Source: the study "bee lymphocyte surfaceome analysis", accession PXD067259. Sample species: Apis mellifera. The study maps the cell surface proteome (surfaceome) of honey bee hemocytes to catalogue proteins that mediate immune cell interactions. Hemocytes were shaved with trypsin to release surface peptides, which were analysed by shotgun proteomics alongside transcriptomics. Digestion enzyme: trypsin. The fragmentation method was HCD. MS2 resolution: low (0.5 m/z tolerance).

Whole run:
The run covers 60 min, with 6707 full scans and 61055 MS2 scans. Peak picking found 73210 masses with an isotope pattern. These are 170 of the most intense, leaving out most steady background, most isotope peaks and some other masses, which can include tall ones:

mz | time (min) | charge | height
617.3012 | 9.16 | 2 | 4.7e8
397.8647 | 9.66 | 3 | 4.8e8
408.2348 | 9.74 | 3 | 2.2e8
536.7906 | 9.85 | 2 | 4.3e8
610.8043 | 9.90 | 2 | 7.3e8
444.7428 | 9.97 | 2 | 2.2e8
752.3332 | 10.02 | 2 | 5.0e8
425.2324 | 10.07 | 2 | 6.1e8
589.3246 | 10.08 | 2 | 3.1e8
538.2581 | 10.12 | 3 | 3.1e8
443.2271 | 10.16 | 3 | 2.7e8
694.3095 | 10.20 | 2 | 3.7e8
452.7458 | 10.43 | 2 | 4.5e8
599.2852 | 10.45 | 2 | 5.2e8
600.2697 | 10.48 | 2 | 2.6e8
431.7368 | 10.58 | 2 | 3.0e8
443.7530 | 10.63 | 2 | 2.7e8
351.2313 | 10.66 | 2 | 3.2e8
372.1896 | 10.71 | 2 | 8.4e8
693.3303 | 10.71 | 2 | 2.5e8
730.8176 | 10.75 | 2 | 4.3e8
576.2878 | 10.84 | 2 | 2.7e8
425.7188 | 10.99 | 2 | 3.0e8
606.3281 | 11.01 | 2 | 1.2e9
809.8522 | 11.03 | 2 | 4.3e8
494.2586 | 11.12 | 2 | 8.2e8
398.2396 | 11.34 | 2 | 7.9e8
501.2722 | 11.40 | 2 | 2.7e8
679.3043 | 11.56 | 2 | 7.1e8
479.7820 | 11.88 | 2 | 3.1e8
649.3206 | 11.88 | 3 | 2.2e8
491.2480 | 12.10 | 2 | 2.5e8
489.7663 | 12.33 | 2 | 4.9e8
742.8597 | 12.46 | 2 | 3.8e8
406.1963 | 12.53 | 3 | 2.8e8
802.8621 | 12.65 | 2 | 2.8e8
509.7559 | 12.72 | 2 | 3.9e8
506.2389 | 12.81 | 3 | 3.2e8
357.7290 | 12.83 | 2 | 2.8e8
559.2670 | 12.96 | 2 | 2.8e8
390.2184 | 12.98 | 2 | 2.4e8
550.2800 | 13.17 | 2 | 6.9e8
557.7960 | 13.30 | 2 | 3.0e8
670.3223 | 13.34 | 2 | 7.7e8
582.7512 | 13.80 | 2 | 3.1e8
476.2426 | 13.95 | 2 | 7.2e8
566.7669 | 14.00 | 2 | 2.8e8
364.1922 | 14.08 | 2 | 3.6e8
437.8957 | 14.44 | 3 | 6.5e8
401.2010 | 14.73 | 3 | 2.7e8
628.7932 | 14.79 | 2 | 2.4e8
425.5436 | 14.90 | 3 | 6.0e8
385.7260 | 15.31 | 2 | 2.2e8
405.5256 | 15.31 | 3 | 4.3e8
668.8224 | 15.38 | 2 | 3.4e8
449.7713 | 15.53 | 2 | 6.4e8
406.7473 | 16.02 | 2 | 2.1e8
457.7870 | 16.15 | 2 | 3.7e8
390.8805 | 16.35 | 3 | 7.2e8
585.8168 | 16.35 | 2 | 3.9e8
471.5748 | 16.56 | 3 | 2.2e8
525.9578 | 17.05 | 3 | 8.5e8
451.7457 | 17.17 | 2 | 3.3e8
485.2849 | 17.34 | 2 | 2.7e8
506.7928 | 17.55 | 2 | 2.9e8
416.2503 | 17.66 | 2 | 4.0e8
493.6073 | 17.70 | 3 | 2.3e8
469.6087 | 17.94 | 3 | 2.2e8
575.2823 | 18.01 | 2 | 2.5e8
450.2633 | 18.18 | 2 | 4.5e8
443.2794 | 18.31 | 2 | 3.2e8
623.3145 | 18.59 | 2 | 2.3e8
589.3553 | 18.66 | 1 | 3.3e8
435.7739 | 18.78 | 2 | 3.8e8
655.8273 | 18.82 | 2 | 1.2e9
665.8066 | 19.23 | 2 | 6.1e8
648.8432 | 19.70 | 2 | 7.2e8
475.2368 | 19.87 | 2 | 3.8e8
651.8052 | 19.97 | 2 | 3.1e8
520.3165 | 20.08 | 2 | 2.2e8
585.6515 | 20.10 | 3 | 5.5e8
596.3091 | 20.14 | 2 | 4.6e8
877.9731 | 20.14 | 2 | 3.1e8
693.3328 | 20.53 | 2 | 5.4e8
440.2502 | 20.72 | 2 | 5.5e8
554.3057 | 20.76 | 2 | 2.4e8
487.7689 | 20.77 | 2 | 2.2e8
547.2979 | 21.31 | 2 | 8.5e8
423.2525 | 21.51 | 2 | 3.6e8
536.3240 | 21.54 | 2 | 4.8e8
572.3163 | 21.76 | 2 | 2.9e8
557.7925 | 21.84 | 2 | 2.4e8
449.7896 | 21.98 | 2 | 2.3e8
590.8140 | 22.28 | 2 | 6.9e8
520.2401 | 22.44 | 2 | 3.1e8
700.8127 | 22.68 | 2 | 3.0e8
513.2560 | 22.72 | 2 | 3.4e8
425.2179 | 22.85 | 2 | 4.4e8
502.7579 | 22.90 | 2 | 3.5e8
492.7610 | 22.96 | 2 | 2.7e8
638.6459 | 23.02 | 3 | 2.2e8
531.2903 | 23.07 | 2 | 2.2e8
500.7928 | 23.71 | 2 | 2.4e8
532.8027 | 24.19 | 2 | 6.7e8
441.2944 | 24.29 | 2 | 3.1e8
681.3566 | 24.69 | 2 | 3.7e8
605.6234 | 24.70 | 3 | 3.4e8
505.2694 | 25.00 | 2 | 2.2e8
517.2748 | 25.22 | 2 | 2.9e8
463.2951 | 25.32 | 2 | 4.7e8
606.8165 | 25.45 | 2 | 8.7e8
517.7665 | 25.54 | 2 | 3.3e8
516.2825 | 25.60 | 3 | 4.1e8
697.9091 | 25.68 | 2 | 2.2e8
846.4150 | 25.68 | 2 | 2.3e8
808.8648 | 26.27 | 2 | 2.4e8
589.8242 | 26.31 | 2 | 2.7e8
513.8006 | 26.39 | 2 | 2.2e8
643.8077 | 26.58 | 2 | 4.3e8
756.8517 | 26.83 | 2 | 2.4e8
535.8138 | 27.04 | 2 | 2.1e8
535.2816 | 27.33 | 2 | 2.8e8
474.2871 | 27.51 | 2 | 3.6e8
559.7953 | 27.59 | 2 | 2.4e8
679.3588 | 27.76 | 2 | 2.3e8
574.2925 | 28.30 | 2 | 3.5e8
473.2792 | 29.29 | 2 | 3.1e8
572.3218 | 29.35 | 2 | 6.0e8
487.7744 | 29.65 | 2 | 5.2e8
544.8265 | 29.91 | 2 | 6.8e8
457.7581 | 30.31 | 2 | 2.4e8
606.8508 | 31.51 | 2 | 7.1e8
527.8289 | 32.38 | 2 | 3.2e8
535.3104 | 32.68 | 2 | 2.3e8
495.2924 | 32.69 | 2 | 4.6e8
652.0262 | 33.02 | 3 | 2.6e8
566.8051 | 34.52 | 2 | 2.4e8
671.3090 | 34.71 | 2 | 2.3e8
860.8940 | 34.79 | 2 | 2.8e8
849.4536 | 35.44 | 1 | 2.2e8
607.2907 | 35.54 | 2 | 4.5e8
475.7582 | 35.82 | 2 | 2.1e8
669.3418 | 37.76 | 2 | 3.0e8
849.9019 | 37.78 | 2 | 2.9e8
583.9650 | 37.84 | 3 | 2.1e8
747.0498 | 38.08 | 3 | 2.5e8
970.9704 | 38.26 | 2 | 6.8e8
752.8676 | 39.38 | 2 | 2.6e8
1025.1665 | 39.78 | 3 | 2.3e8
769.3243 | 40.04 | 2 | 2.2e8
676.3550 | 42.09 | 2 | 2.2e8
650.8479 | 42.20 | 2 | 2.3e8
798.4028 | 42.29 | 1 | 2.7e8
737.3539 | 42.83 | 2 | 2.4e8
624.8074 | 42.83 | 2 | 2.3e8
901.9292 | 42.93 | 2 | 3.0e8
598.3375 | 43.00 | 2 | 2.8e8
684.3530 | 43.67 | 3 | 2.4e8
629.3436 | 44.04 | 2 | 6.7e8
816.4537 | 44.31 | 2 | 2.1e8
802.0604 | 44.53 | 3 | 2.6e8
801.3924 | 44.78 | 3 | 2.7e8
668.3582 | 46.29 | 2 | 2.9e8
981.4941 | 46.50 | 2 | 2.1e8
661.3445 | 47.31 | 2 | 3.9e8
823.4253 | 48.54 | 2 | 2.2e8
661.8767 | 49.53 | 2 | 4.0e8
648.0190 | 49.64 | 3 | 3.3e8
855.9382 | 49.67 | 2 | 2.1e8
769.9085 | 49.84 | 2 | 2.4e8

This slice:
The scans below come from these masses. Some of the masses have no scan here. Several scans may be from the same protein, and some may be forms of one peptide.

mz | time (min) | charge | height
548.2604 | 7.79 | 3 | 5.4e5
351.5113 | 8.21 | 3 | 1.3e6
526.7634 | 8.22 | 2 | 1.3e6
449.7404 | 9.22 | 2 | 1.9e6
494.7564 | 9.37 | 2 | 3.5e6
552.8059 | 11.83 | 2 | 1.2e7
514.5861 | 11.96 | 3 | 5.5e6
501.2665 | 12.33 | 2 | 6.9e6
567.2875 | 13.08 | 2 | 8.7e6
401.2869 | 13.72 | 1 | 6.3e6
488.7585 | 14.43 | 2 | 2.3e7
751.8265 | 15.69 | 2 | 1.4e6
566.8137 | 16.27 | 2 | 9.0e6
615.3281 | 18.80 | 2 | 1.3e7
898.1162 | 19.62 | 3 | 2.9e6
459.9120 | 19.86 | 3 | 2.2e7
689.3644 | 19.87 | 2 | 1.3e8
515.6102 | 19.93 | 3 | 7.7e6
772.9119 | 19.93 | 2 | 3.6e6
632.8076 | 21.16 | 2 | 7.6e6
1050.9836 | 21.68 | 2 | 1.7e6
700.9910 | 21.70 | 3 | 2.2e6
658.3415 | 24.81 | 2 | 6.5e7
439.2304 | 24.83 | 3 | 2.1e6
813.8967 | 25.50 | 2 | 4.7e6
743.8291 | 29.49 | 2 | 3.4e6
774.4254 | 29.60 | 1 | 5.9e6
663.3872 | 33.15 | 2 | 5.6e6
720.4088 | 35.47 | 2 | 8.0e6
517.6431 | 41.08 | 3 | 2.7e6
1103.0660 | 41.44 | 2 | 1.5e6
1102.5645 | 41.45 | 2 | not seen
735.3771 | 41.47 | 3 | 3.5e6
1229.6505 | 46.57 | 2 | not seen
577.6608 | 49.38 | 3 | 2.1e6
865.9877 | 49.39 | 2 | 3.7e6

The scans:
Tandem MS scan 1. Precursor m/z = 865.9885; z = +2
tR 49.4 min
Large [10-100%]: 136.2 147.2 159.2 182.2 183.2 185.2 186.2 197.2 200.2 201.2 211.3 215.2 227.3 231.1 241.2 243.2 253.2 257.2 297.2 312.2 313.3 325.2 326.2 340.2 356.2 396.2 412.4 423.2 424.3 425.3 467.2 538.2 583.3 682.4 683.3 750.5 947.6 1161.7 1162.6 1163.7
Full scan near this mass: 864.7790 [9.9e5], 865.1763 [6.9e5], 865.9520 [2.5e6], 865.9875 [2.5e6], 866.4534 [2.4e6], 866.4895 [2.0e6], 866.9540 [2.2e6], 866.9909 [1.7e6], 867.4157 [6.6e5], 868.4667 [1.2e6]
Peak labels: 231.1 y2, 200.2 b2, 313.3 b3, 412.4 b4, 947.6 b9, 1161.7 b11, 182.2 b2-H2O, 183.2 b2-NH3, 1162.6 b11 13C
Assignment: AQLVVIAHDVDPIEIV
Probability: 85%
From: 60S ribosomal protein L7a (409528, A0A7M7R3Q8)

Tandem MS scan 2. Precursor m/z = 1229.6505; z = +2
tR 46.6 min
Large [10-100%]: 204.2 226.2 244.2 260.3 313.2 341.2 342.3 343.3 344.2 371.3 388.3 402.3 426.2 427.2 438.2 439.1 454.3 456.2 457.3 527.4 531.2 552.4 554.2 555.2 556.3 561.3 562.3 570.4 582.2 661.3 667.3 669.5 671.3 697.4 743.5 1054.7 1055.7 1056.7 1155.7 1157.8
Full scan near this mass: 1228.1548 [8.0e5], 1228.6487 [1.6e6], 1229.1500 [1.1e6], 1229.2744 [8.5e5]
Peak labels: 260.3 y2, 388.3 y3, 743.5 y6, 1054.7 y9, 1155.7 y10, 402.3 b4, 531.2 b5
Assignment: SAENESLVQTEITPITNQIQLK at M+2
Probability: 90%
From: Eukaryotic translation initiation factor 4 gamma isoform X3 (Eif4g, A0A7M7L5B9)

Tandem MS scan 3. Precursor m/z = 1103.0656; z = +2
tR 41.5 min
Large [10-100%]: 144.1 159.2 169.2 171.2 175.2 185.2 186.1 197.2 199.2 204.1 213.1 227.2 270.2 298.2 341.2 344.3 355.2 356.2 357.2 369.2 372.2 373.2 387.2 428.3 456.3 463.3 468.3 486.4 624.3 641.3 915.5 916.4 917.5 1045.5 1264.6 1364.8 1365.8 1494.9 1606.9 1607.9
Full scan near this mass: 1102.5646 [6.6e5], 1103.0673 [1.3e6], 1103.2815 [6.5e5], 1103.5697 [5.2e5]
Peak labels: 175.2 y1, 915.5 y8, 213.1 b2, 486.4 b5, 468.3 b5-H2O, 185.2 a2
Assignment: VLTTAILETSMEPVNTNTNR at M+1
Probability: 30%
Lower-ranked matches: VLTTAILETSMEPVNTN(+0.98)TNR, 10%; VLTTAILETSMEPVN(+0.98)TNTNR, 10%; VLTTAILETSMEPVNTNTN(+0.98)R, 5%
The 1 Da shift has two readings: isotope or deamidation.
From: Eukaryotic translation initiation factor 4 gamma isoform X3 (Eif4g, A0A7M7L5B9), if the peptide is right

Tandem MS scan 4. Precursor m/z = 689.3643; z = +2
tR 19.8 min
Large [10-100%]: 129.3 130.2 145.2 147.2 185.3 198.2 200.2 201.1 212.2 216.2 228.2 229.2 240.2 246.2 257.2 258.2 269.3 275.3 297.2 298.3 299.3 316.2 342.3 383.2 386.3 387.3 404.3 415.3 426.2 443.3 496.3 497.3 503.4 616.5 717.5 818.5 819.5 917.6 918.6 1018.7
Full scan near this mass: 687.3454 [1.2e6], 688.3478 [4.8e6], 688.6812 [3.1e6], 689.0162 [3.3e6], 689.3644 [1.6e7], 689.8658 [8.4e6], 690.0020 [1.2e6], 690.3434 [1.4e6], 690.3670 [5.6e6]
Peak labels: 147.2 y1, 275.3 y2, 404.3 y3, 503.4 y4, 616.5 y5, 717.5 y6, 818.5 y7, 917.6 y8, 1018.7 y9, 145.2 b2, 246.2 b3, 129.3 y1-H2O, 257.2 y2-H2O, 258.2 y2-NH3, 386.3 y3-H2O, 228.2 b3-H2O, 342.3 b4-H2O, 443.3 b5-H2O, 819.5 y7 13C, 918.6 y8 13C
Assignment: SGTNTVTTLVEQK
Probability: 99%
From: 60S ribosomal protein L7a (409528, A0A7M7R3Q8)

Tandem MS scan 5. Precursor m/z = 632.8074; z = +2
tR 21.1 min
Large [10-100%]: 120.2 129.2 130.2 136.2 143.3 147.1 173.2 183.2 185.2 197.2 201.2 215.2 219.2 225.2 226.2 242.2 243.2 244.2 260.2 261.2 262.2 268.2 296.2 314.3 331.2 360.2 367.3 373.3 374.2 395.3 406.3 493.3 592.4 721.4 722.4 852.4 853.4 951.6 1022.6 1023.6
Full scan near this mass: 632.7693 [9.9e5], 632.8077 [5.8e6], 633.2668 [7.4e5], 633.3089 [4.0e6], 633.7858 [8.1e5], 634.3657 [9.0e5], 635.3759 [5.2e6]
Peak labels: 147.1 y1, 262.2 y2, 406.3 y4, 493.3 y5, 592.4 y6, 721.4 y7, 852.4 y8, 951.6 y9, 1022.6 y10, 243.2 b2, 314.3 b3, 129.2 y1-H2O, 331.2 y3-H2O, 225.2 b2-H2O, 296.2 b3-H2O, 395.3 b4-H2O, 215.2 a2, 722.4 y7 13C, 853.4 y8 13C, 1023.6 y10 13C
Assignment: ELAVMEVSGSDK
Probability: 99%
From: Eukaryotic translation initiation factor 4 gamma isoform X3 (Eif4g, A0A7M7L5B9)

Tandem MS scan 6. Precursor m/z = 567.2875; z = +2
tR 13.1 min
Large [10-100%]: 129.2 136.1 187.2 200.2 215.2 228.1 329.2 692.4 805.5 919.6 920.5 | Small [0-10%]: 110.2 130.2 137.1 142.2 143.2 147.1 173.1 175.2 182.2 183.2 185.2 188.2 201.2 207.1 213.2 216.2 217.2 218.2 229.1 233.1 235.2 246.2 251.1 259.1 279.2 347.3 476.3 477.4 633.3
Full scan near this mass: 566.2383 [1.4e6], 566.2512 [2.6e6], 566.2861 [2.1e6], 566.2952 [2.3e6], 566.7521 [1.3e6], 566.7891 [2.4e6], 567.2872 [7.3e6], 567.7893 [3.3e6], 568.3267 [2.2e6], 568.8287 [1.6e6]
Peak labels: 147.1 y1, 218.2 y2, 347.3 y3, 476.3 y4, 692.4 y6, 805.5 y7, 919.6 y8, 215.2 b2, 329.2 b3, 129.2 y1-H2O, 200.2 y2-H2O, 187.2 a2, 920.5 y8 13C
Assignment: TLNLSEEEAK
Probability: 99%
From: Eukaryotic translation initiation factor 4 gamma isoform X3 (Eif4g, A0A7M7L5B9)

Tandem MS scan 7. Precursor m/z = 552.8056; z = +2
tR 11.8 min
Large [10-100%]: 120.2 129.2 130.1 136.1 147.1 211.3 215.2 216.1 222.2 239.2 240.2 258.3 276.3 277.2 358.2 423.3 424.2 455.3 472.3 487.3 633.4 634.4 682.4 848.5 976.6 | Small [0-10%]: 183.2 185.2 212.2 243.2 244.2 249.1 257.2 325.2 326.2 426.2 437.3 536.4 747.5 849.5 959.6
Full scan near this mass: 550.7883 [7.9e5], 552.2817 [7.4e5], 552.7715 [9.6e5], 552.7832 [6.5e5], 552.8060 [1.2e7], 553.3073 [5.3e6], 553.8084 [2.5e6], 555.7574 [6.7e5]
Peak labels: 147.1 y1, 276.3 y2, 423.3 y3, 536.4 y4, 633.4 y5, 747.5 y6, 848.5 y7, 976.6 y8, 257.2 b2, 358.2 b3, 472.3 b4, 682.4 b6, 129.2 y1-H2O, 258.3 y2-H2O, 959.6 y8-NH3, 239.2 b2-H2O, 240.2 b2-NH3, 455.3 b4-NH3, 120.2 immonium F, 424.2 y3 13C, 634.4 y5 13C, 849.5 y7 13C
Assignment: KQTNPLFEK
Probability: 99%
From: 60S ribosomal protein L7a (409528, A0A7M7R3Q8)

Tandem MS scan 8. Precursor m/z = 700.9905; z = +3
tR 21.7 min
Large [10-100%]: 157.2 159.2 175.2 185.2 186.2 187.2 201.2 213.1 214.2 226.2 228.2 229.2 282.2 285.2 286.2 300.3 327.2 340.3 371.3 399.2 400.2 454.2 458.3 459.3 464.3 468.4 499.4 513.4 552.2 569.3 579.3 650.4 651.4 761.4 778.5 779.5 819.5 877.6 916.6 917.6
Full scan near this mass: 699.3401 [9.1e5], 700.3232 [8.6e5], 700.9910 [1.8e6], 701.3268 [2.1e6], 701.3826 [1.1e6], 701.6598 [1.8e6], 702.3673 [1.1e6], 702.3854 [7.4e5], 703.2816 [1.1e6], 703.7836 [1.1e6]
Peak labels: 175.2 y1, 159.2 y3^2, 464.3 y4, 579.3 y5, 650.4 y6, 778.5 y7, 877.6 y8, 819.5 b15^2, 157.2 y1-H2O, 228.2 y2-H2O, 213.1 b2-H2O, 300.3 a3, 651.4 y6 13C, 779.5 y7 13C
Assignment: ETPQPQNNDAEVQADFAAR
Probability: 90%
From: Eukaryotic translation initiation factor 4 gamma isoform X3 (Eif4g, A0A7M7L5B9)

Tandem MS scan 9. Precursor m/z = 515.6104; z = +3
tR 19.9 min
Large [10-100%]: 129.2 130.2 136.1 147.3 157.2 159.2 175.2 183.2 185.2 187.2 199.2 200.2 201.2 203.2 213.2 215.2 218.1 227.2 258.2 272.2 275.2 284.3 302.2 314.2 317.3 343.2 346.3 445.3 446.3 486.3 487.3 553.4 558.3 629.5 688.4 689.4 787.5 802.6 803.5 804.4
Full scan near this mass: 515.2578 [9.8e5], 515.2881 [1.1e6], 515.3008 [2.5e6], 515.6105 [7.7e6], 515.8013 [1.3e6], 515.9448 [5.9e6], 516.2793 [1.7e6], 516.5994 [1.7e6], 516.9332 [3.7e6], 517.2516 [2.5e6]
Peak labels: 147.3 y1, 275.2 y2, 346.3 y3, 445.3 y4, 558.3 y5, 629.5 y6, 486.3 b4, 688.4 b6, 787.5 b7, 129.2 y1-H2O, 446.3 y4 13C, 689.4 b6 13C
Assignment: VKEESDVEAIVAQK
Probability: 99%
From: Eukaryotic translation initiation factor 4 gamma isoform X3 (Eif4g, A0A7M7L5B9)

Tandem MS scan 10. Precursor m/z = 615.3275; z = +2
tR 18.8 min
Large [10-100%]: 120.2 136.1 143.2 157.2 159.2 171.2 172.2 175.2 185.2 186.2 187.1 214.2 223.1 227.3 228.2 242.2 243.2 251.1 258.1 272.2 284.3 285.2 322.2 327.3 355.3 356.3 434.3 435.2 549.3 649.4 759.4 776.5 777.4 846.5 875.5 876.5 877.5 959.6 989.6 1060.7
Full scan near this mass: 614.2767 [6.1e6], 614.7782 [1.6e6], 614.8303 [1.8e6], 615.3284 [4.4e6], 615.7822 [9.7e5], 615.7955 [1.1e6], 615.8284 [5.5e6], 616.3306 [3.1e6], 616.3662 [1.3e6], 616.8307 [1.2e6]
Peak labels: 175.2 y1, 434.3 y4, 549.3 y5, 776.5 y7, 875.5 y8, 171.2 b2, 242.2 b3, 355.3 b4, 157.2 y1-H2O, 272.2 y2-H2O, 759.4 y7-NH3, 143.2 a2, 214.2 a3, 327.3 a4
Assignment: AVALVQVDSGDR
Probability: 99%
From: 60S ribosomal protein L7a (409528, A0A7M7R3Q8)

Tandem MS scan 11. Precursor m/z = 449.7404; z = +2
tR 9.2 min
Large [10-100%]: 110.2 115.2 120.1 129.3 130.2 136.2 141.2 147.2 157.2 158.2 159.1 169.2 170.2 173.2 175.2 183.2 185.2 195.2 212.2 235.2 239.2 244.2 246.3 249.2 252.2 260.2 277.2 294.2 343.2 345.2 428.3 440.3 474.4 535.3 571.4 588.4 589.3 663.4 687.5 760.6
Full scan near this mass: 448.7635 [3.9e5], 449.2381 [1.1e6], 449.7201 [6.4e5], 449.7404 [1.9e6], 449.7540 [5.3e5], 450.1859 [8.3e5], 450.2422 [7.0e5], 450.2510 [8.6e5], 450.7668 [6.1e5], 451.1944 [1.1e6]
Peak labels: 175.2 y1, 246.3 y2, 345.2 y3, 474.4 y4, 588.4 y5, 687.5 y6, 212.2 b2, 157.2 y1-H2O, 571.4 y5-NH3, 195.2 b2-NH3, 294.2 b3-NH3, 589.3 y5 13C
Assignment: NPVNEVAR
Probability: 99%
From: Eukaryotic translation initiation factor 4 gamma isoform X3 (Eif4g, A0A7M7L5B9)

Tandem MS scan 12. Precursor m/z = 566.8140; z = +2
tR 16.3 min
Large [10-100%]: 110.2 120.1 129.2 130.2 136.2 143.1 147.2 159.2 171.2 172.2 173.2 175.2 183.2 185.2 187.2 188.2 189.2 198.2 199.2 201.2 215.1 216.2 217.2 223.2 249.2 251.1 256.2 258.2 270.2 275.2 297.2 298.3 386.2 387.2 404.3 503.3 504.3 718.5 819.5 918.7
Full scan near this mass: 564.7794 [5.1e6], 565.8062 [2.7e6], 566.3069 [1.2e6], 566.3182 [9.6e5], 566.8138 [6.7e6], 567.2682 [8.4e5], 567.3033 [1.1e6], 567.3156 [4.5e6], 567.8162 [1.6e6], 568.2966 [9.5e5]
Against scan 4, the neutral mass is about 245.10 Da lighter. Shared peaks include scan 4's y1, y2, y3 and y4.
Peak labels: 147.2 y1, 275.2 y2, 404.3 y3, 503.3 y4, 216.2 b2, 198.2 b2-H2O, 297.2 b3-H2O, 188.2 a2
Assignment: NTVTTLVEQK
Probability: 99%
From: 60S ribosomal protein L7a (409528, A0A7M7R3Q8)

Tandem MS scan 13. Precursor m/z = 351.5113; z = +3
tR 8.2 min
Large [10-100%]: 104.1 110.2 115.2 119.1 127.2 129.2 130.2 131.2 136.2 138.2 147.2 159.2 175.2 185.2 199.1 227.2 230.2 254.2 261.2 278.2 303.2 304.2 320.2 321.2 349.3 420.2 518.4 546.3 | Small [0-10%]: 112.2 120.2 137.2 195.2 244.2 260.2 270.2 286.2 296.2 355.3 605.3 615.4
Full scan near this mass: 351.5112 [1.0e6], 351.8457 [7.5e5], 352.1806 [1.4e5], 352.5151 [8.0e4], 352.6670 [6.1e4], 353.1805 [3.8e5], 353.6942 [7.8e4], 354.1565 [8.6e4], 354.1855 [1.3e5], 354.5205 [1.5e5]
Peak labels: 147.2 y1, 278.2 y2, 349.3 y3, 175.2 y3^2, 420.2 y4, 254.2 y5^2, 320.2 b2, 546.3 b4, 129.2 y1-H2O, 260.2 y2-H2O, 261.2 y2-NH3, 303.2 b2-NH3, 615.4 b5-H2O, 104.1 immonium M, 136.2 immonium Y
Assignment: YRPESAAMK
Probability: 99%
From: 60S ribosomal protein L7a (409528, A0A7M7R3Q8)

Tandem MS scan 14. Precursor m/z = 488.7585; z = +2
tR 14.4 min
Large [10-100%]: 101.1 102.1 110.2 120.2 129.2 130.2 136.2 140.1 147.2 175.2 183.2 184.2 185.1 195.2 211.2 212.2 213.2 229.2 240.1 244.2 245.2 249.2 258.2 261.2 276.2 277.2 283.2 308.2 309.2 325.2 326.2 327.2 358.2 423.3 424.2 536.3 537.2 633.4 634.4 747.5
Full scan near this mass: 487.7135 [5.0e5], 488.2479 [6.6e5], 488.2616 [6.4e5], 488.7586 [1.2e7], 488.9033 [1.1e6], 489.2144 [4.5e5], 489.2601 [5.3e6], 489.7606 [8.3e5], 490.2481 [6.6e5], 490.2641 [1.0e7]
Against scan 7, this peptide measures about 128.09 Da lighter. Shared peaks include that scan's y1, y2, y3, y4, y5 and y6.
Peak labels: 147.2 y1, 276.2 y2, 423.3 y3, 536.3 y4, 633.4 y5, 747.5 y6, 129.2 y1-H2O, 326.2 b3-H2O, 101.1 a1, 120.2 immonium F, 424.2 y3 13C, 537.2 y4 13C, 634.4 y5 13C
Assignment: QTNPLFEK
Probability: 99%
From: 60S ribosomal protein L7a (409528, A0A7M7R3Q8)

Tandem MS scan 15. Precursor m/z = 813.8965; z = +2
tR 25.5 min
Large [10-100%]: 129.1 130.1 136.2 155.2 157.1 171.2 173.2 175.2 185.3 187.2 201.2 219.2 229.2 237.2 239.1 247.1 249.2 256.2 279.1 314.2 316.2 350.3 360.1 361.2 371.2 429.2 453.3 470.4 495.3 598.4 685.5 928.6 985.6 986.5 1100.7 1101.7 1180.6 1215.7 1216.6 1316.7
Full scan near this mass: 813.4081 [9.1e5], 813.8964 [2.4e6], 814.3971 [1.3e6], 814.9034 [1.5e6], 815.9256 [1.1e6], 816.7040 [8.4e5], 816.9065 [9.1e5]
Peak labels: 175.2 y1, 470.4 y4, 598.4 y5, 685.5 y6, 928.6 y8, 985.6 y9, 1100.7 y10, 1215.7 y11, 1316.7 y12, 157.1 b2, 256.2 y2-H2O, 129.1 a2, 986.5 y9 13C, 1101.7 y10 13C, 1216.6 y11 13C
Assignment: GVGPTDDGGWSQPVVR
Probability: 99%
From: Eukaryotic translation initiation factor 4 gamma isoform X3 (Eif4g, A0A7M7L5B9)

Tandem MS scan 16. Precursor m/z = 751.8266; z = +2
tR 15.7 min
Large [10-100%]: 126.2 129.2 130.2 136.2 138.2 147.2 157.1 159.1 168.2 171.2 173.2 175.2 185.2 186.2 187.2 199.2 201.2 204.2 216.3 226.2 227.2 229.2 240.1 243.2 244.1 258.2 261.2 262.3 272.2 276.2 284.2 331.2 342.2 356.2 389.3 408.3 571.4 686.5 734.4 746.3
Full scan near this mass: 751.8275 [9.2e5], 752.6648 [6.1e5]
Peak labels: 147.2 y1, 261.2 y2, 408.3 y3, 571.4 y4, 686.5 y5, 187.2 b2, 284.2 b3, 129.2 y1-H2O, 243.2 y2-H2O, 159.1 a2, 136.2 immonium Y
Assignment: VSPEEM(+15.99)QDYFNK
Probability: 99%
From: Eukaryotic translation initiation factor 4 gamma isoform X3 (Eif4g, A0A7M7L5B9)

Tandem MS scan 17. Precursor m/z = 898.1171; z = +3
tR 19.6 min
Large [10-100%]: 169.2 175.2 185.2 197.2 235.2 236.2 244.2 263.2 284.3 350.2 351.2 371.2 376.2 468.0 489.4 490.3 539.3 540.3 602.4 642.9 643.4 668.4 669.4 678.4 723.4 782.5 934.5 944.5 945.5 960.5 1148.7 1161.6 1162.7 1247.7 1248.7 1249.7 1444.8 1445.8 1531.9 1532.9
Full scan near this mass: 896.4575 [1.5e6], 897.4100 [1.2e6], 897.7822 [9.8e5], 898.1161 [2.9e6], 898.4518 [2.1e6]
Peak labels: 489.4 y5, 602.4 y6, 960.5 y10, 1148.7 y12, 1247.7 y13, 934.5 b8, 468.0 b8^2, 1444.8 b14, 678.4 b13-H2O^2, 490.3 y5 13C, 1445.8 b14 13C
Assignment: SQTHTHNQPVATAAVSTGATELPSSAK at M+1
Probability: 60%
From: Eukaryotic translation initiation factor 4 gamma isoform X3 (Eif4g, A0A7M7L5B9), if the peptide is right

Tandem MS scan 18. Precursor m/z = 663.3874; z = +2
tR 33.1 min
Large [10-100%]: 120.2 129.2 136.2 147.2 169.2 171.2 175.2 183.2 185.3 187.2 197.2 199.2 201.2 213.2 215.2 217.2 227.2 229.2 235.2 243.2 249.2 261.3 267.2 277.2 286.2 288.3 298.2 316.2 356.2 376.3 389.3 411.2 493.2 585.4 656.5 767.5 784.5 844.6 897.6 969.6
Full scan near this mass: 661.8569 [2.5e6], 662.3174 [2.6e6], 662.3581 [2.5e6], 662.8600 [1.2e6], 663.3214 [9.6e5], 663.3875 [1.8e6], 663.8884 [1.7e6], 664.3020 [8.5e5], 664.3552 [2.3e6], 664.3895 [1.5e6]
Peak labels: 147.2 y1, 389.3 y3, 585.4 y5, 656.5 y6, 784.5 y7, 897.6 y8, 217.2 b2, 316.2 b3, 129.2 y1-H2O, 767.5 y7-NH3, 199.2 b2-H2O, 298.2 b3-H2O, 411.2 b4-H2O, 288.3 a3
Assignment: ESVLIQAPVIEK
Probability: 99%
From: Eukaryotic translation initiation factor 4 gamma isoform X3 (Eif4g, A0A7M7L5B9)

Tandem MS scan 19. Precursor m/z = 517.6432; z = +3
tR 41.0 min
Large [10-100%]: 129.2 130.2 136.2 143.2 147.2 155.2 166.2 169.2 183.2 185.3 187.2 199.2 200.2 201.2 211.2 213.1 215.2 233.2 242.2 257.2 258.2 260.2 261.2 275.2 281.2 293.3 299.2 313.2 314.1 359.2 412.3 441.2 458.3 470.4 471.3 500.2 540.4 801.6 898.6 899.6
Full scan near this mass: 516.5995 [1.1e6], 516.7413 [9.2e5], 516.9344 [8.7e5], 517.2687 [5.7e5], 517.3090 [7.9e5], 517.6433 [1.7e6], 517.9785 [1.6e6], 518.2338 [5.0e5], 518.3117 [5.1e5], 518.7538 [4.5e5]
Peak labels: 147.2 y1, 260.2 y2, 359.2 y3, 458.3 y4, 801.6 y7, 898.6 y8, 242.2 b2, 540.4 b5, 129.2 y1-H2O, 899.6 y8 13C
Assignment: IKPSNLPDLDVVLK
Probability: 99%
From: Eukaryotic translation initiation factor 4 gamma isoform X3 (Eif4g, A0A7M7L5B9)

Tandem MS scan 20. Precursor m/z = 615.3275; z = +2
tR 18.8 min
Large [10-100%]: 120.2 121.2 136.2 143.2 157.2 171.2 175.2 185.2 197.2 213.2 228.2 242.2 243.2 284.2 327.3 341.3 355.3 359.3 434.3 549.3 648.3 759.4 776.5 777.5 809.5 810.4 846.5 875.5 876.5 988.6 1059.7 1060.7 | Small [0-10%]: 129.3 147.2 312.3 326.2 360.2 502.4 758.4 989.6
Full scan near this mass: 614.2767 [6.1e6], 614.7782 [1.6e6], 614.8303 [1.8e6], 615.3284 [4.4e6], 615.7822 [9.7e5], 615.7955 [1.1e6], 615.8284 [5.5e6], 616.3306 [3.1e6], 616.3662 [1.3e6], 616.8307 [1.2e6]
Same precursor as scan 10 and at about the same time. The peaks in common include that scan's b2, b3, b4, y1, y4, y5, y7 and y8.
Peak labels: 175.2 y1, 434.3 y4, 549.3 y5, 648.3 y6, 776.5 y7, 875.5 y8, 988.6 y9, 1059.7 y10, 171.2 b2, 242.2 b3, 355.3 b4, 157.2 y1-H2O, 758.4 y7-H2O, 759.4 y7-NH3, 143.2 a2, 327.3 a4, 777.5 y7 13C, 876.5 y8 13C, 989.6 y9 13C, 1060.7 y10 13C
Assignment: AVALVQVDSGDR
Probability: 99%
From: 60S ribosomal protein L7a (409528, A0A7M7R3Q8)

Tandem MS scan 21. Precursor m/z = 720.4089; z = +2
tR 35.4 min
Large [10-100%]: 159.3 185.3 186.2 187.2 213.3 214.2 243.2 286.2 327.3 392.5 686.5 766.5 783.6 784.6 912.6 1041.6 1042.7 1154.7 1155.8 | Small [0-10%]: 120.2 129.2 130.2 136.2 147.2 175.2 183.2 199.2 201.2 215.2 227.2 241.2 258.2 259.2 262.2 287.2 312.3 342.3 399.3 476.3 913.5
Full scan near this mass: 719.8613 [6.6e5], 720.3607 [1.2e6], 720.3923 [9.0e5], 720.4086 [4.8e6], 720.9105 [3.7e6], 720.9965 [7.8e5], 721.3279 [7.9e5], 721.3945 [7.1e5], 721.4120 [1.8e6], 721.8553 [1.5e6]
Peak labels: 175.2 y1, 262.2 y2, 476.3 y4, 686.5 y6, 783.6 y7, 392.5 y7^2, 912.6 y8, 1041.6 y9, 1154.7 y10, 187.2 b2, 286.2 b3, 399.3 b4, 766.5 y7-NH3, 159.3 a2, 258.2 a3, 784.6 y7 13C, 913.5 y8 13C, 1042.7 y9 13C, 1155.8 y10 13C
Assignment: SVVIEEPPLTISR
Probability: 99%
From: Eukaryotic translation initiation factor 4 gamma isoform X3 (Eif4g, A0A7M7L5B9)

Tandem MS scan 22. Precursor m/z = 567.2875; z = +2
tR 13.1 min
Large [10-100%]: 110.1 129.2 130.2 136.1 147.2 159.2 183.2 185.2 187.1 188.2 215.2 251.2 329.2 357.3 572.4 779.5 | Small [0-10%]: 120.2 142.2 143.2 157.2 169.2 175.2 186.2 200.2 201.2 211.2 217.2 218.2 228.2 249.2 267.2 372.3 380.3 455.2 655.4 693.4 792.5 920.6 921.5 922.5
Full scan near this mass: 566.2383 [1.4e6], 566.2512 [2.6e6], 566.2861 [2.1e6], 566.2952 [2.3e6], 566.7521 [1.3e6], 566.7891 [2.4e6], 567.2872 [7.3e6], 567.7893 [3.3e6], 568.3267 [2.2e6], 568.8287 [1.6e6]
Same precursor as scan 6 and at about the same time. Recurring here: that scan's b2, b3 and y1.
Peak labels: 147.2 y1, 215.2 b2, 329.2 b3, 129.2 y1-H2O, 200.2 y2-H2O, 187.1 a2
Assignment: TLNLSEEEAK
Probability: 90%
From: Eukaryotic translation initiation factor 4 gamma isoform X3 (Eif4g, A0A7M7L5B9)

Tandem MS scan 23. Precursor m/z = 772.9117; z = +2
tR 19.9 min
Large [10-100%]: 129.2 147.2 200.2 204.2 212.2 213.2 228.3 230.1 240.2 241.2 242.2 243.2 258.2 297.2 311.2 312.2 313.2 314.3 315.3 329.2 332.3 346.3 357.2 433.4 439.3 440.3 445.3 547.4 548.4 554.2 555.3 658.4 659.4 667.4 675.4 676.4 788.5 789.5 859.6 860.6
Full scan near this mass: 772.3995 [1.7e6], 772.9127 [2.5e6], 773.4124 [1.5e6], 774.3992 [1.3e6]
Same neutral mass as scan 9, in a different charge state and at about the same time. The peaks in common include scan 9's y1, y3 and y4.
Peak labels: 147.2 y1, 346.3 y3, 445.3 y4, 228.3 b2, 357.2 b3, 129.2 y1-H2O, 200.2 a2, 329.2 a3
Assignment: VKEESDVEAIVAQK
Probability: 90%
From: Eukaryotic translation initiation factor 4 gamma isoform X3 (Eif4g, A0A7M7L5B9)

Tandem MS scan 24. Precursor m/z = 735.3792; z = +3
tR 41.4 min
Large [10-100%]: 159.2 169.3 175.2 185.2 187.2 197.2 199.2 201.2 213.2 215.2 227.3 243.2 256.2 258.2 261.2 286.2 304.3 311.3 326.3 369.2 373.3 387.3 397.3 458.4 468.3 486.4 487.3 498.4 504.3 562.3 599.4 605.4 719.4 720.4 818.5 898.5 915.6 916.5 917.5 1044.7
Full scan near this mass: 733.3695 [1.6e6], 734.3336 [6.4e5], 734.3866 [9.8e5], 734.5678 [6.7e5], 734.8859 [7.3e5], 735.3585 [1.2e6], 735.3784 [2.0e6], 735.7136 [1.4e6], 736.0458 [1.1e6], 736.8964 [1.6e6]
Peak labels: 175.2 y1, 504.3 y4, 605.4 y5, 719.4 y6, 818.5 y7, 915.6 y8, 1044.7 y9, 213.2 b2, 486.4 b5, 599.4 b6, 373.3 y3-NH3, 898.5 y8-NH3, 397.3 b4-H2O, 468.3 b5-H2O, 185.2 a2, 286.2 a3, 387.3 a4, 458.4 a5 or y8^2, 720.4 y6 13C, 916.5 y8 13C
Assignment: VLTTAILETSMEPVNTNTNR
Probability: 99%
From: Eukaryotic translation initiation factor 4 gamma isoform X3 (Eif4g, A0A7M7L5B9)

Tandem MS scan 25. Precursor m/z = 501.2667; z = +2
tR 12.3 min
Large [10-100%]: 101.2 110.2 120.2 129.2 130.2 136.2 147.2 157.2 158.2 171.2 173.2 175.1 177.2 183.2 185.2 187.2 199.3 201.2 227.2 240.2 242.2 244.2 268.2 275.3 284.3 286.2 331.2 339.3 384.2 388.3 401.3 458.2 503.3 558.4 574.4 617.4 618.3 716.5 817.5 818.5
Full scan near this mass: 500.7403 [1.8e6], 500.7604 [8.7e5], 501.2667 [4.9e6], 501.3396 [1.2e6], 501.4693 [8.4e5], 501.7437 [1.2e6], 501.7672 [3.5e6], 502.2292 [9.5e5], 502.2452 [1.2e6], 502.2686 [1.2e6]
Peak labels: 175.1 y1, 401.3 y3, 617.4 y5, 716.5 y6, 817.5 y7, 185.2 b2, 286.2 b3, 384.2 y3-NH3, 268.2 b3-H2O, 157.2 a2, 618.3 y5 13C, 818.5 y7 13C
Assignment: ALTVDTPER
Probability: 85%
From: Eukaryotic translation initiation factor 4 gamma isoform X3 (Eif4g, A0A7M7L5B9)

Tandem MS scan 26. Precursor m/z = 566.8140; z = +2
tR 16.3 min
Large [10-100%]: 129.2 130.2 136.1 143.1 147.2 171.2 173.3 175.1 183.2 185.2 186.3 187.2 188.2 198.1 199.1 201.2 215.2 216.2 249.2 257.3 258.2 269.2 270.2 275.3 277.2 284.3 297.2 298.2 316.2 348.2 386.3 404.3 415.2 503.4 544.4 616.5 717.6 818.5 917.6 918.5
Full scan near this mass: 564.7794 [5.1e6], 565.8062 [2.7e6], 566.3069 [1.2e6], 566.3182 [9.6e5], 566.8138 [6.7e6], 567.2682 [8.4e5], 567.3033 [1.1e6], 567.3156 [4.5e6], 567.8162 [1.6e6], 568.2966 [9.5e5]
Same precursor as scan 12 and at about the same time. The peaks in common include that scan's b2, y1, y2, y3 and y4.
Peak labels: 147.2 y1, 275.3 y2, 404.3 y3, 503.4 y4, 616.5 y5, 717.6 y6, 818.5 y7, 917.6 y8, 216.2 b2, 129.2 y1-H2O, 257.3 y2-H2O, 198.1 b2-H2O, 297.2 b3-H2O, 298.2 b3-NH3, 188.2 a2
Assignment: NTVTTLVEQK
Probability: 99%
From: 60S ribosomal protein L7a (409528, A0A7M7R3Q8)

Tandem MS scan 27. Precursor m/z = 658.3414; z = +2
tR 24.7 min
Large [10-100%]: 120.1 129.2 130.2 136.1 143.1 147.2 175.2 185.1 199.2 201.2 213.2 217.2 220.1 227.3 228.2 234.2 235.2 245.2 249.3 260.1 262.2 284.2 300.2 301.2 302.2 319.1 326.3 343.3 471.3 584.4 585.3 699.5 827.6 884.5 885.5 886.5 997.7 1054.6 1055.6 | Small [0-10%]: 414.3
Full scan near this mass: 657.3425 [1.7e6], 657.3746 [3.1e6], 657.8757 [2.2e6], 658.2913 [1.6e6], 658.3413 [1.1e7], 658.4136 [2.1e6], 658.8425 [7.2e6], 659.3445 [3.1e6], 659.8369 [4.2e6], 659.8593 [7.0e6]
Peak labels: 175.2 y1, 343.3 y3, 584.4 y5, 699.5 y6, 827.6 y7, 884.5 y8, 997.7 y9, 1054.6 y10, 262.2 b2, 319.1 b3, 245.2 b2-NH3, 301.2 b3-H2O, 414.3 b4-H2O, 234.2 a2, 471.3 y4 or b5-H2O, 120.1 immonium F, 585.3 y5 13C, 885.5 y8 13C, 1055.6 y10 13C
Assignment: NFGIGQDIQPAR
Probability: 99%
From: 60S ribosomal protein L7a (409528, A0A7M7R3Q8)

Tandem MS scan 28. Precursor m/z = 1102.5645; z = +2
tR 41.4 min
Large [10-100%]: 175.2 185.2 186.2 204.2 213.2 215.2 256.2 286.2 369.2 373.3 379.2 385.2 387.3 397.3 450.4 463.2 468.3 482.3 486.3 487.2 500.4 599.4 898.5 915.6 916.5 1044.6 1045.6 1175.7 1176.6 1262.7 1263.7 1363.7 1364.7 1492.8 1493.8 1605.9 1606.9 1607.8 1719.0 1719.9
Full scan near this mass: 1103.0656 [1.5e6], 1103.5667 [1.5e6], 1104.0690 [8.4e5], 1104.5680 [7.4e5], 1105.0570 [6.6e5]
The same neutral mass as scan 24, in a different charge state and at about the same time. The peaks in common include scan 24's b2, b5, b6, y1, y8 and y9.
Peak labels: 175.2 y1, 915.6 y8, 1044.6 y9, 1175.7 y10, 1262.7 y11, 1363.7 y12, 1492.8 y13, 1605.9 y14, 1719.0 y15, 213.2 b2, 486.3 b5, 599.4 b6, 373.3 y3-NH3, 898.5 y8-NH3, 397.3 b4-H2O, 468.3 b5-H2O, 185.2 a2, 286.2 a3, 387.3 a4, 916.5 y8 13C, 1045.6 y9 13C, 1176.6 y10 13C, 1263.7 y11 13C, 1364.7 y12 13C, 1493.8 y13 13C, 1606.9 y14 13C, 1719.9 y15 13C
Assignment: VLTTAILETSMEPVNTNTNR
Probability: 99%
From: Eukaryotic translation initiation factor 4 gamma isoform X3 (Eif4g, A0A7M7L5B9)

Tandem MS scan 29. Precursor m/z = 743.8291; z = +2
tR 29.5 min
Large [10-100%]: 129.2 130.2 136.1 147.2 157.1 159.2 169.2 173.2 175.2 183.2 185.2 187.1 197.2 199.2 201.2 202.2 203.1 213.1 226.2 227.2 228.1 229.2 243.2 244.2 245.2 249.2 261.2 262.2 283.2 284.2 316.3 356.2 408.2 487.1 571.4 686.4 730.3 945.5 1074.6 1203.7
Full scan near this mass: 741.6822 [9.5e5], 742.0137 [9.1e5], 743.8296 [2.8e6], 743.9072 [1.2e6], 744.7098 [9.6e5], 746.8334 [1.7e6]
Compared with scan 16, the neutral mass is about 15.99 Da lighter. Recurring here: scan 16's b2, b3, y1, y2, y3, y4 and y5.
Peak labels: 147.2 y1, 261.2 y2, 408.2 y3, 571.4 y4, 686.4 y5, 945.5 y7, 1074.6 y8, 1203.7 y9, 187.1 b2, 284.2 b3, 129.2 y1-H2O, 243.2 y2-H2O, 244.2 y2-NH3, 169.2 b2-H2O, 159.2 a2, 136.1 immonium Y
Assignment: VSPEEMQDYFNK
Probability: 99%
From: Eukaryotic translation initiation factor 4 gamma isoform X3 (Eif4g, A0A7M7L5B9)

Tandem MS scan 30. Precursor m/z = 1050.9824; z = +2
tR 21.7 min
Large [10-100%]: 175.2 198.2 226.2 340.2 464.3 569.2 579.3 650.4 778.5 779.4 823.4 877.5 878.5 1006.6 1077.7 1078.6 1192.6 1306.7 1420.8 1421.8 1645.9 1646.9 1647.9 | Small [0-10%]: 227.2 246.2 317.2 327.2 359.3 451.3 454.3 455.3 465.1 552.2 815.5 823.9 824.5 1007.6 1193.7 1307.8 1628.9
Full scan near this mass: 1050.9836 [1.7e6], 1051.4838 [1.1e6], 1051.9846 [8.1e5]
Same neutral mass as scan 8, in a different charge state and at about the same time. Recurring here: that scan's y1, y4, y5, y6, y7 and y8.
Peak labels: 175.2 y1, 246.2 y2, 317.2 y3, 464.3 y4, 579.3 y5, 650.4 y6, 778.5 y7, 877.5 y8, 1006.6 y9, 1077.7 y10, 1192.6 y11, 1306.7 y12, 1420.8 y13, 1645.9 y15, 823.4 y15^2, 1628.9 y15-NH3, 779.4 y7 13C, 878.5 y8 13C, 1007.6 y9 13C, 1078.6 y10 13C, 1193.7 y11 13C, 1307.8 y12 13C, 1421.8 y13 13C, 1646.9 y15 13C
Assignment: ETPQPQNNDAEVQADFAAR
Probability: 99%
From: Eukaryotic translation initiation factor 4 gamma isoform X3 (Eif4g, A0A7M7L5B9)

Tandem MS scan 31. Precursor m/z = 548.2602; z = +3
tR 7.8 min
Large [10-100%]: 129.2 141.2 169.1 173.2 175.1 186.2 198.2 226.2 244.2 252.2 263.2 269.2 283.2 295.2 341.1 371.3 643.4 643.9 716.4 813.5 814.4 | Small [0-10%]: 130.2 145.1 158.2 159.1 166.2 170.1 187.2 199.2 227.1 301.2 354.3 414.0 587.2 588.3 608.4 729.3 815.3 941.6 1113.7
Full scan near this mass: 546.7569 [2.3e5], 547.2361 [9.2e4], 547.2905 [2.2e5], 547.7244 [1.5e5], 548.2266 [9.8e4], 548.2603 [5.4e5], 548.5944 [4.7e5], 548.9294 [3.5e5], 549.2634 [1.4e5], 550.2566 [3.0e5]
Peak labels: 175.1 y1, 371.3 y3, 716.4 y6, 813.5 y7, 941.6 y8, 1113.7 y10, 643.4 y12^2, 729.3 y14^2, 587.2 b7, 354.3 y3-NH3, 169.1 b2-NH3, 226.2 b3-NH3, 341.1 b4-NH3, 186.2 b2 or y3^2, 814.4 y7 13C
Assignment: ANGDATGDKPESEPVR
Probability: 99%
From: Eukaryotic translation initiation factor 4 gamma isoform X3 (Eif4g, A0A7M7L5B9)

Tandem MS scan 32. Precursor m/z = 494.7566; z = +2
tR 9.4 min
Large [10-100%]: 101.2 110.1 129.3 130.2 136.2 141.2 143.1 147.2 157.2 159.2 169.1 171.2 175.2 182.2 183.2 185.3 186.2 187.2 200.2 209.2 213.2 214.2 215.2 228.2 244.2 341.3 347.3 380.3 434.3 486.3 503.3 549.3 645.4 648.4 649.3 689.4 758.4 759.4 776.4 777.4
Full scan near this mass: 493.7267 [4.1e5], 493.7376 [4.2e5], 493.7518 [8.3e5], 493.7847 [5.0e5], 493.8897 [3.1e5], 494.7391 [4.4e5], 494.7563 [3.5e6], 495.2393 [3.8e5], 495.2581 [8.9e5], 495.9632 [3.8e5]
Relative to scan 10, the neutral mass is about 241.14 Da lighter. The peaks in common include scan 10's y1, y4, y5 and y7.
Peak labels: 175.2 y1, 347.3 y3, 434.3 y4, 549.3 y5, 648.4 y6, 776.4 y7, 213.2 b2, 341.3 b3, 157.2 y1-H2O, 758.4 y7-H2O, 759.4 y7-NH3, 185.3 a2, 649.3 y6 13C, 777.4 y7 13C
Assignment: LVQVDSGDR
Probability: 99%
From: 60S ribosomal protein L7a (409528, A0A7M7R3Q8)

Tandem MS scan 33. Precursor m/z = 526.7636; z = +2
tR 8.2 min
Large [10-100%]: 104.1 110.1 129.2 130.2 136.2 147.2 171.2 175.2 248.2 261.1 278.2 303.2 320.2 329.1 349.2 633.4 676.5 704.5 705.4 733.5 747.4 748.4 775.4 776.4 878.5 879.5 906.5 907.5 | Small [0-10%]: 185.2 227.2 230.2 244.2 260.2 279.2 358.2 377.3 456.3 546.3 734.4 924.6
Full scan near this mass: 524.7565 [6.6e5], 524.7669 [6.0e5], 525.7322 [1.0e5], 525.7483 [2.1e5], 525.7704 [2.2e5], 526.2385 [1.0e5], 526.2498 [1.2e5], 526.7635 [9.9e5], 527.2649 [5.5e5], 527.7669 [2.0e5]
The same neutral mass as scan 13, at another charge and at about the same time. Shared peaks include that scan's b2, b4, y1, y2 and y3.
Peak labels: 147.2 y1, 278.2 y2, 349.2 y3, 733.5 y7, 320.2 b2, 546.3 b4, 633.4 b5, 704.5 b6, 775.4 b7, 906.5 b8, 129.2 y1-H2O, 260.2 y2-H2O, 261.1 y2-NH3, 358.2 y7-H2O^2, 303.2 b2-NH3, 676.5 a6, 104.1 immonium M, 705.4 b6 13C, 734.4 y7 13C, 776.4 b7 13C, 907.5 b8 13C
Assignment: YRPESAAMK
Probability: 99%
From: 60S ribosomal protein L7a (409528, A0A7M7R3Q8)

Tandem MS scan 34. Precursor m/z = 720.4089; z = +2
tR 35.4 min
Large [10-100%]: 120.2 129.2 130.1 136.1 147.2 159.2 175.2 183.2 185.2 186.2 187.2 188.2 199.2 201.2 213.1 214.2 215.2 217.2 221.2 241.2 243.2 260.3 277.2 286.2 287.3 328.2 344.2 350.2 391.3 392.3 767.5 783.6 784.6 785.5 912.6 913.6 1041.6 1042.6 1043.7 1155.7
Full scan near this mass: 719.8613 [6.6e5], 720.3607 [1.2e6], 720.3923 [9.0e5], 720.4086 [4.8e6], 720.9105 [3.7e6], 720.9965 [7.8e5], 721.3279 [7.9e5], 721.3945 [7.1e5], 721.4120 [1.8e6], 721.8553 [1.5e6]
Same precursor as scan 21 and at about the same time. Shared peaks include that scan's b2, b3, y1, y7, y7^2, y8 and y9.
Peak labels: 175.2 y1, 783.6 y7, 392.3 y7^2, 912.6 y8, 1041.6 y9, 187.2 b2, 286.2 b3, 159.2 a2
Assignment: SVVIEEPPLTISR
Probability: 99%
From: Eukaryotic translation initiation factor 4 gamma isoform X3 (Eif4g, A0A7M7L5B9)

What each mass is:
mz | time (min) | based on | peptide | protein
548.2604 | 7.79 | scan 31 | ANGDATGDKPESEPVR | Eif4g
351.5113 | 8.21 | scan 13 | YRPESAAMK | 60S ribosomal protein L7a (A0A7M7R3Q8)
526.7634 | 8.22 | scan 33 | YRPESAAMK | 60S ribosomal protein L7a (A0A7M7R3Q8)
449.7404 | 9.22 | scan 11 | NPVNEVAR | Eif4g
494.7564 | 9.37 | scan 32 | LVQVDSGDR | 60S ribosomal protein L7a (A0A7M7R3Q8)
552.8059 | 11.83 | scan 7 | KQTNPLFEK | 60S ribosomal protein L7a (A0A7M7R3Q8)
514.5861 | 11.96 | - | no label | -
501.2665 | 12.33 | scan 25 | ALTVDTPER | Eif4g
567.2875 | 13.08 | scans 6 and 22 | TLNLSEEEAK | Eif4g
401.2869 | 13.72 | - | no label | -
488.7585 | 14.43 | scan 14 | QTNPLFEK | 60S ribosomal protein L7a (A0A7M7R3Q8)
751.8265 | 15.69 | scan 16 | VSPEEM(+15.99)QDYFNK | Eif4g
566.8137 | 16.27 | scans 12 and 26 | NTVTTLVEQK | 60S ribosomal protein L7a (A0A7M7R3Q8)
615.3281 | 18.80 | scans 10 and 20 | AVALVQVDSGDR | 60S ribosomal protein L7a (A0A7M7R3Q8)
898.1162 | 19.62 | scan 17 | SQTHTHNQPVATAAVSTGATELPSSAK at M+1 (uncertain) | Eif4g, if the peptide is right
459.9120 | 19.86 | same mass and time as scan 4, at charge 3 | SGTNTVTTLVEQK | 60S ribosomal protein L7a (A0A7M7R3Q8)
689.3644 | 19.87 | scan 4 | SGTNTVTTLVEQK | 60S ribosomal protein L7a (A0A7M7R3Q8)
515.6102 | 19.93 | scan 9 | VKEESDVEAIVAQK | Eif4g
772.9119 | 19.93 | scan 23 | VKEESDVEAIVAQK | Eif4g
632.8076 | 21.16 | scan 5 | ELAVMEVSGSDK | Eif4g
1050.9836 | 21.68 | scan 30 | ETPQPQNNDAEVQADFAAR | Eif4g
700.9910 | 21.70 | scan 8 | ETPQPQNNDAEVQADFAAR | Eif4g
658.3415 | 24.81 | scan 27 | NFGIGQDIQPAR | 60S ribosomal protein L7a (A0A7M7R3Q8)
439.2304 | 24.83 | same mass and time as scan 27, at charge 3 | NFGIGQDIQPAR | 60S ribosomal protein L7a (A0A7M7R3Q8)
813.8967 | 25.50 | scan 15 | GVGPTDDGGWSQPVVR | Eif4g
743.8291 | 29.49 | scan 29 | VSPEEMQDYFNK | Eif4g
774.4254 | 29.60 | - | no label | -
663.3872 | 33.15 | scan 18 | ESVLIQAPVIEK | Eif4g
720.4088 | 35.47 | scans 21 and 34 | SVVIEEPPLTISR | Eif4g
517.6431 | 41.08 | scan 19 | IKPSNLPDLDVVLK | Eif4g
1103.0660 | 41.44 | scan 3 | VLTTAILETSMEPVNTNTNR at M+1 (only a guess) | Eif4g, if the peptide is right
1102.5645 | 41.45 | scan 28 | VLTTAILETSMEPVNTNTNR | Eif4g
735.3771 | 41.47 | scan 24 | VLTTAILETSMEPVNTNTNR | Eif4g
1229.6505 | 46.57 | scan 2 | SAENESLVQTEITPITNQIQLK at M+2 | Eif4g
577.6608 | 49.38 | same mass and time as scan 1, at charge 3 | AQLVVIAHDVDPIEIV | 60S ribosomal protein L7a (A0A7M7R3Q8)
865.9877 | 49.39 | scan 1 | AQLVVIAHDVDPIEIV | 60S ribosomal protein L7a (A0A7M7R3Q8)

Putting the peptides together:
- Scans 1, 4, 7, 10, 12, 13, 14, 20, 26, 27, 32 and 33: 9 peptides of 60S ribosomal protein L7a (409528, A0A7M7R3Q8). These scans cover residues 28-36, 40-51, 104-112, 140-152, 154-169 and 203-214 of its 268 residues.
- Scans 2, 5, 6, 8, 9, 11, 15, 16, 18, 19, 21, 22, 23, 24, 25, 28, 29, 30, 31 and 34: 14 peptides of Eukaryotic translation initiation factor 4 gamma isoform X3 (Eif4g, A0A7M7L5B9). These scans cover residues 483-501, 608-620, 759-774, 885-896, 937-950, 977-998, 1033-1046, 1131-1140, 1169-1177, 1205-1216, 1242-1249, 1338-1349, 1431-1446 and 1829-1848 of its 1963 residues. Scans 3 and 17 may belong here too.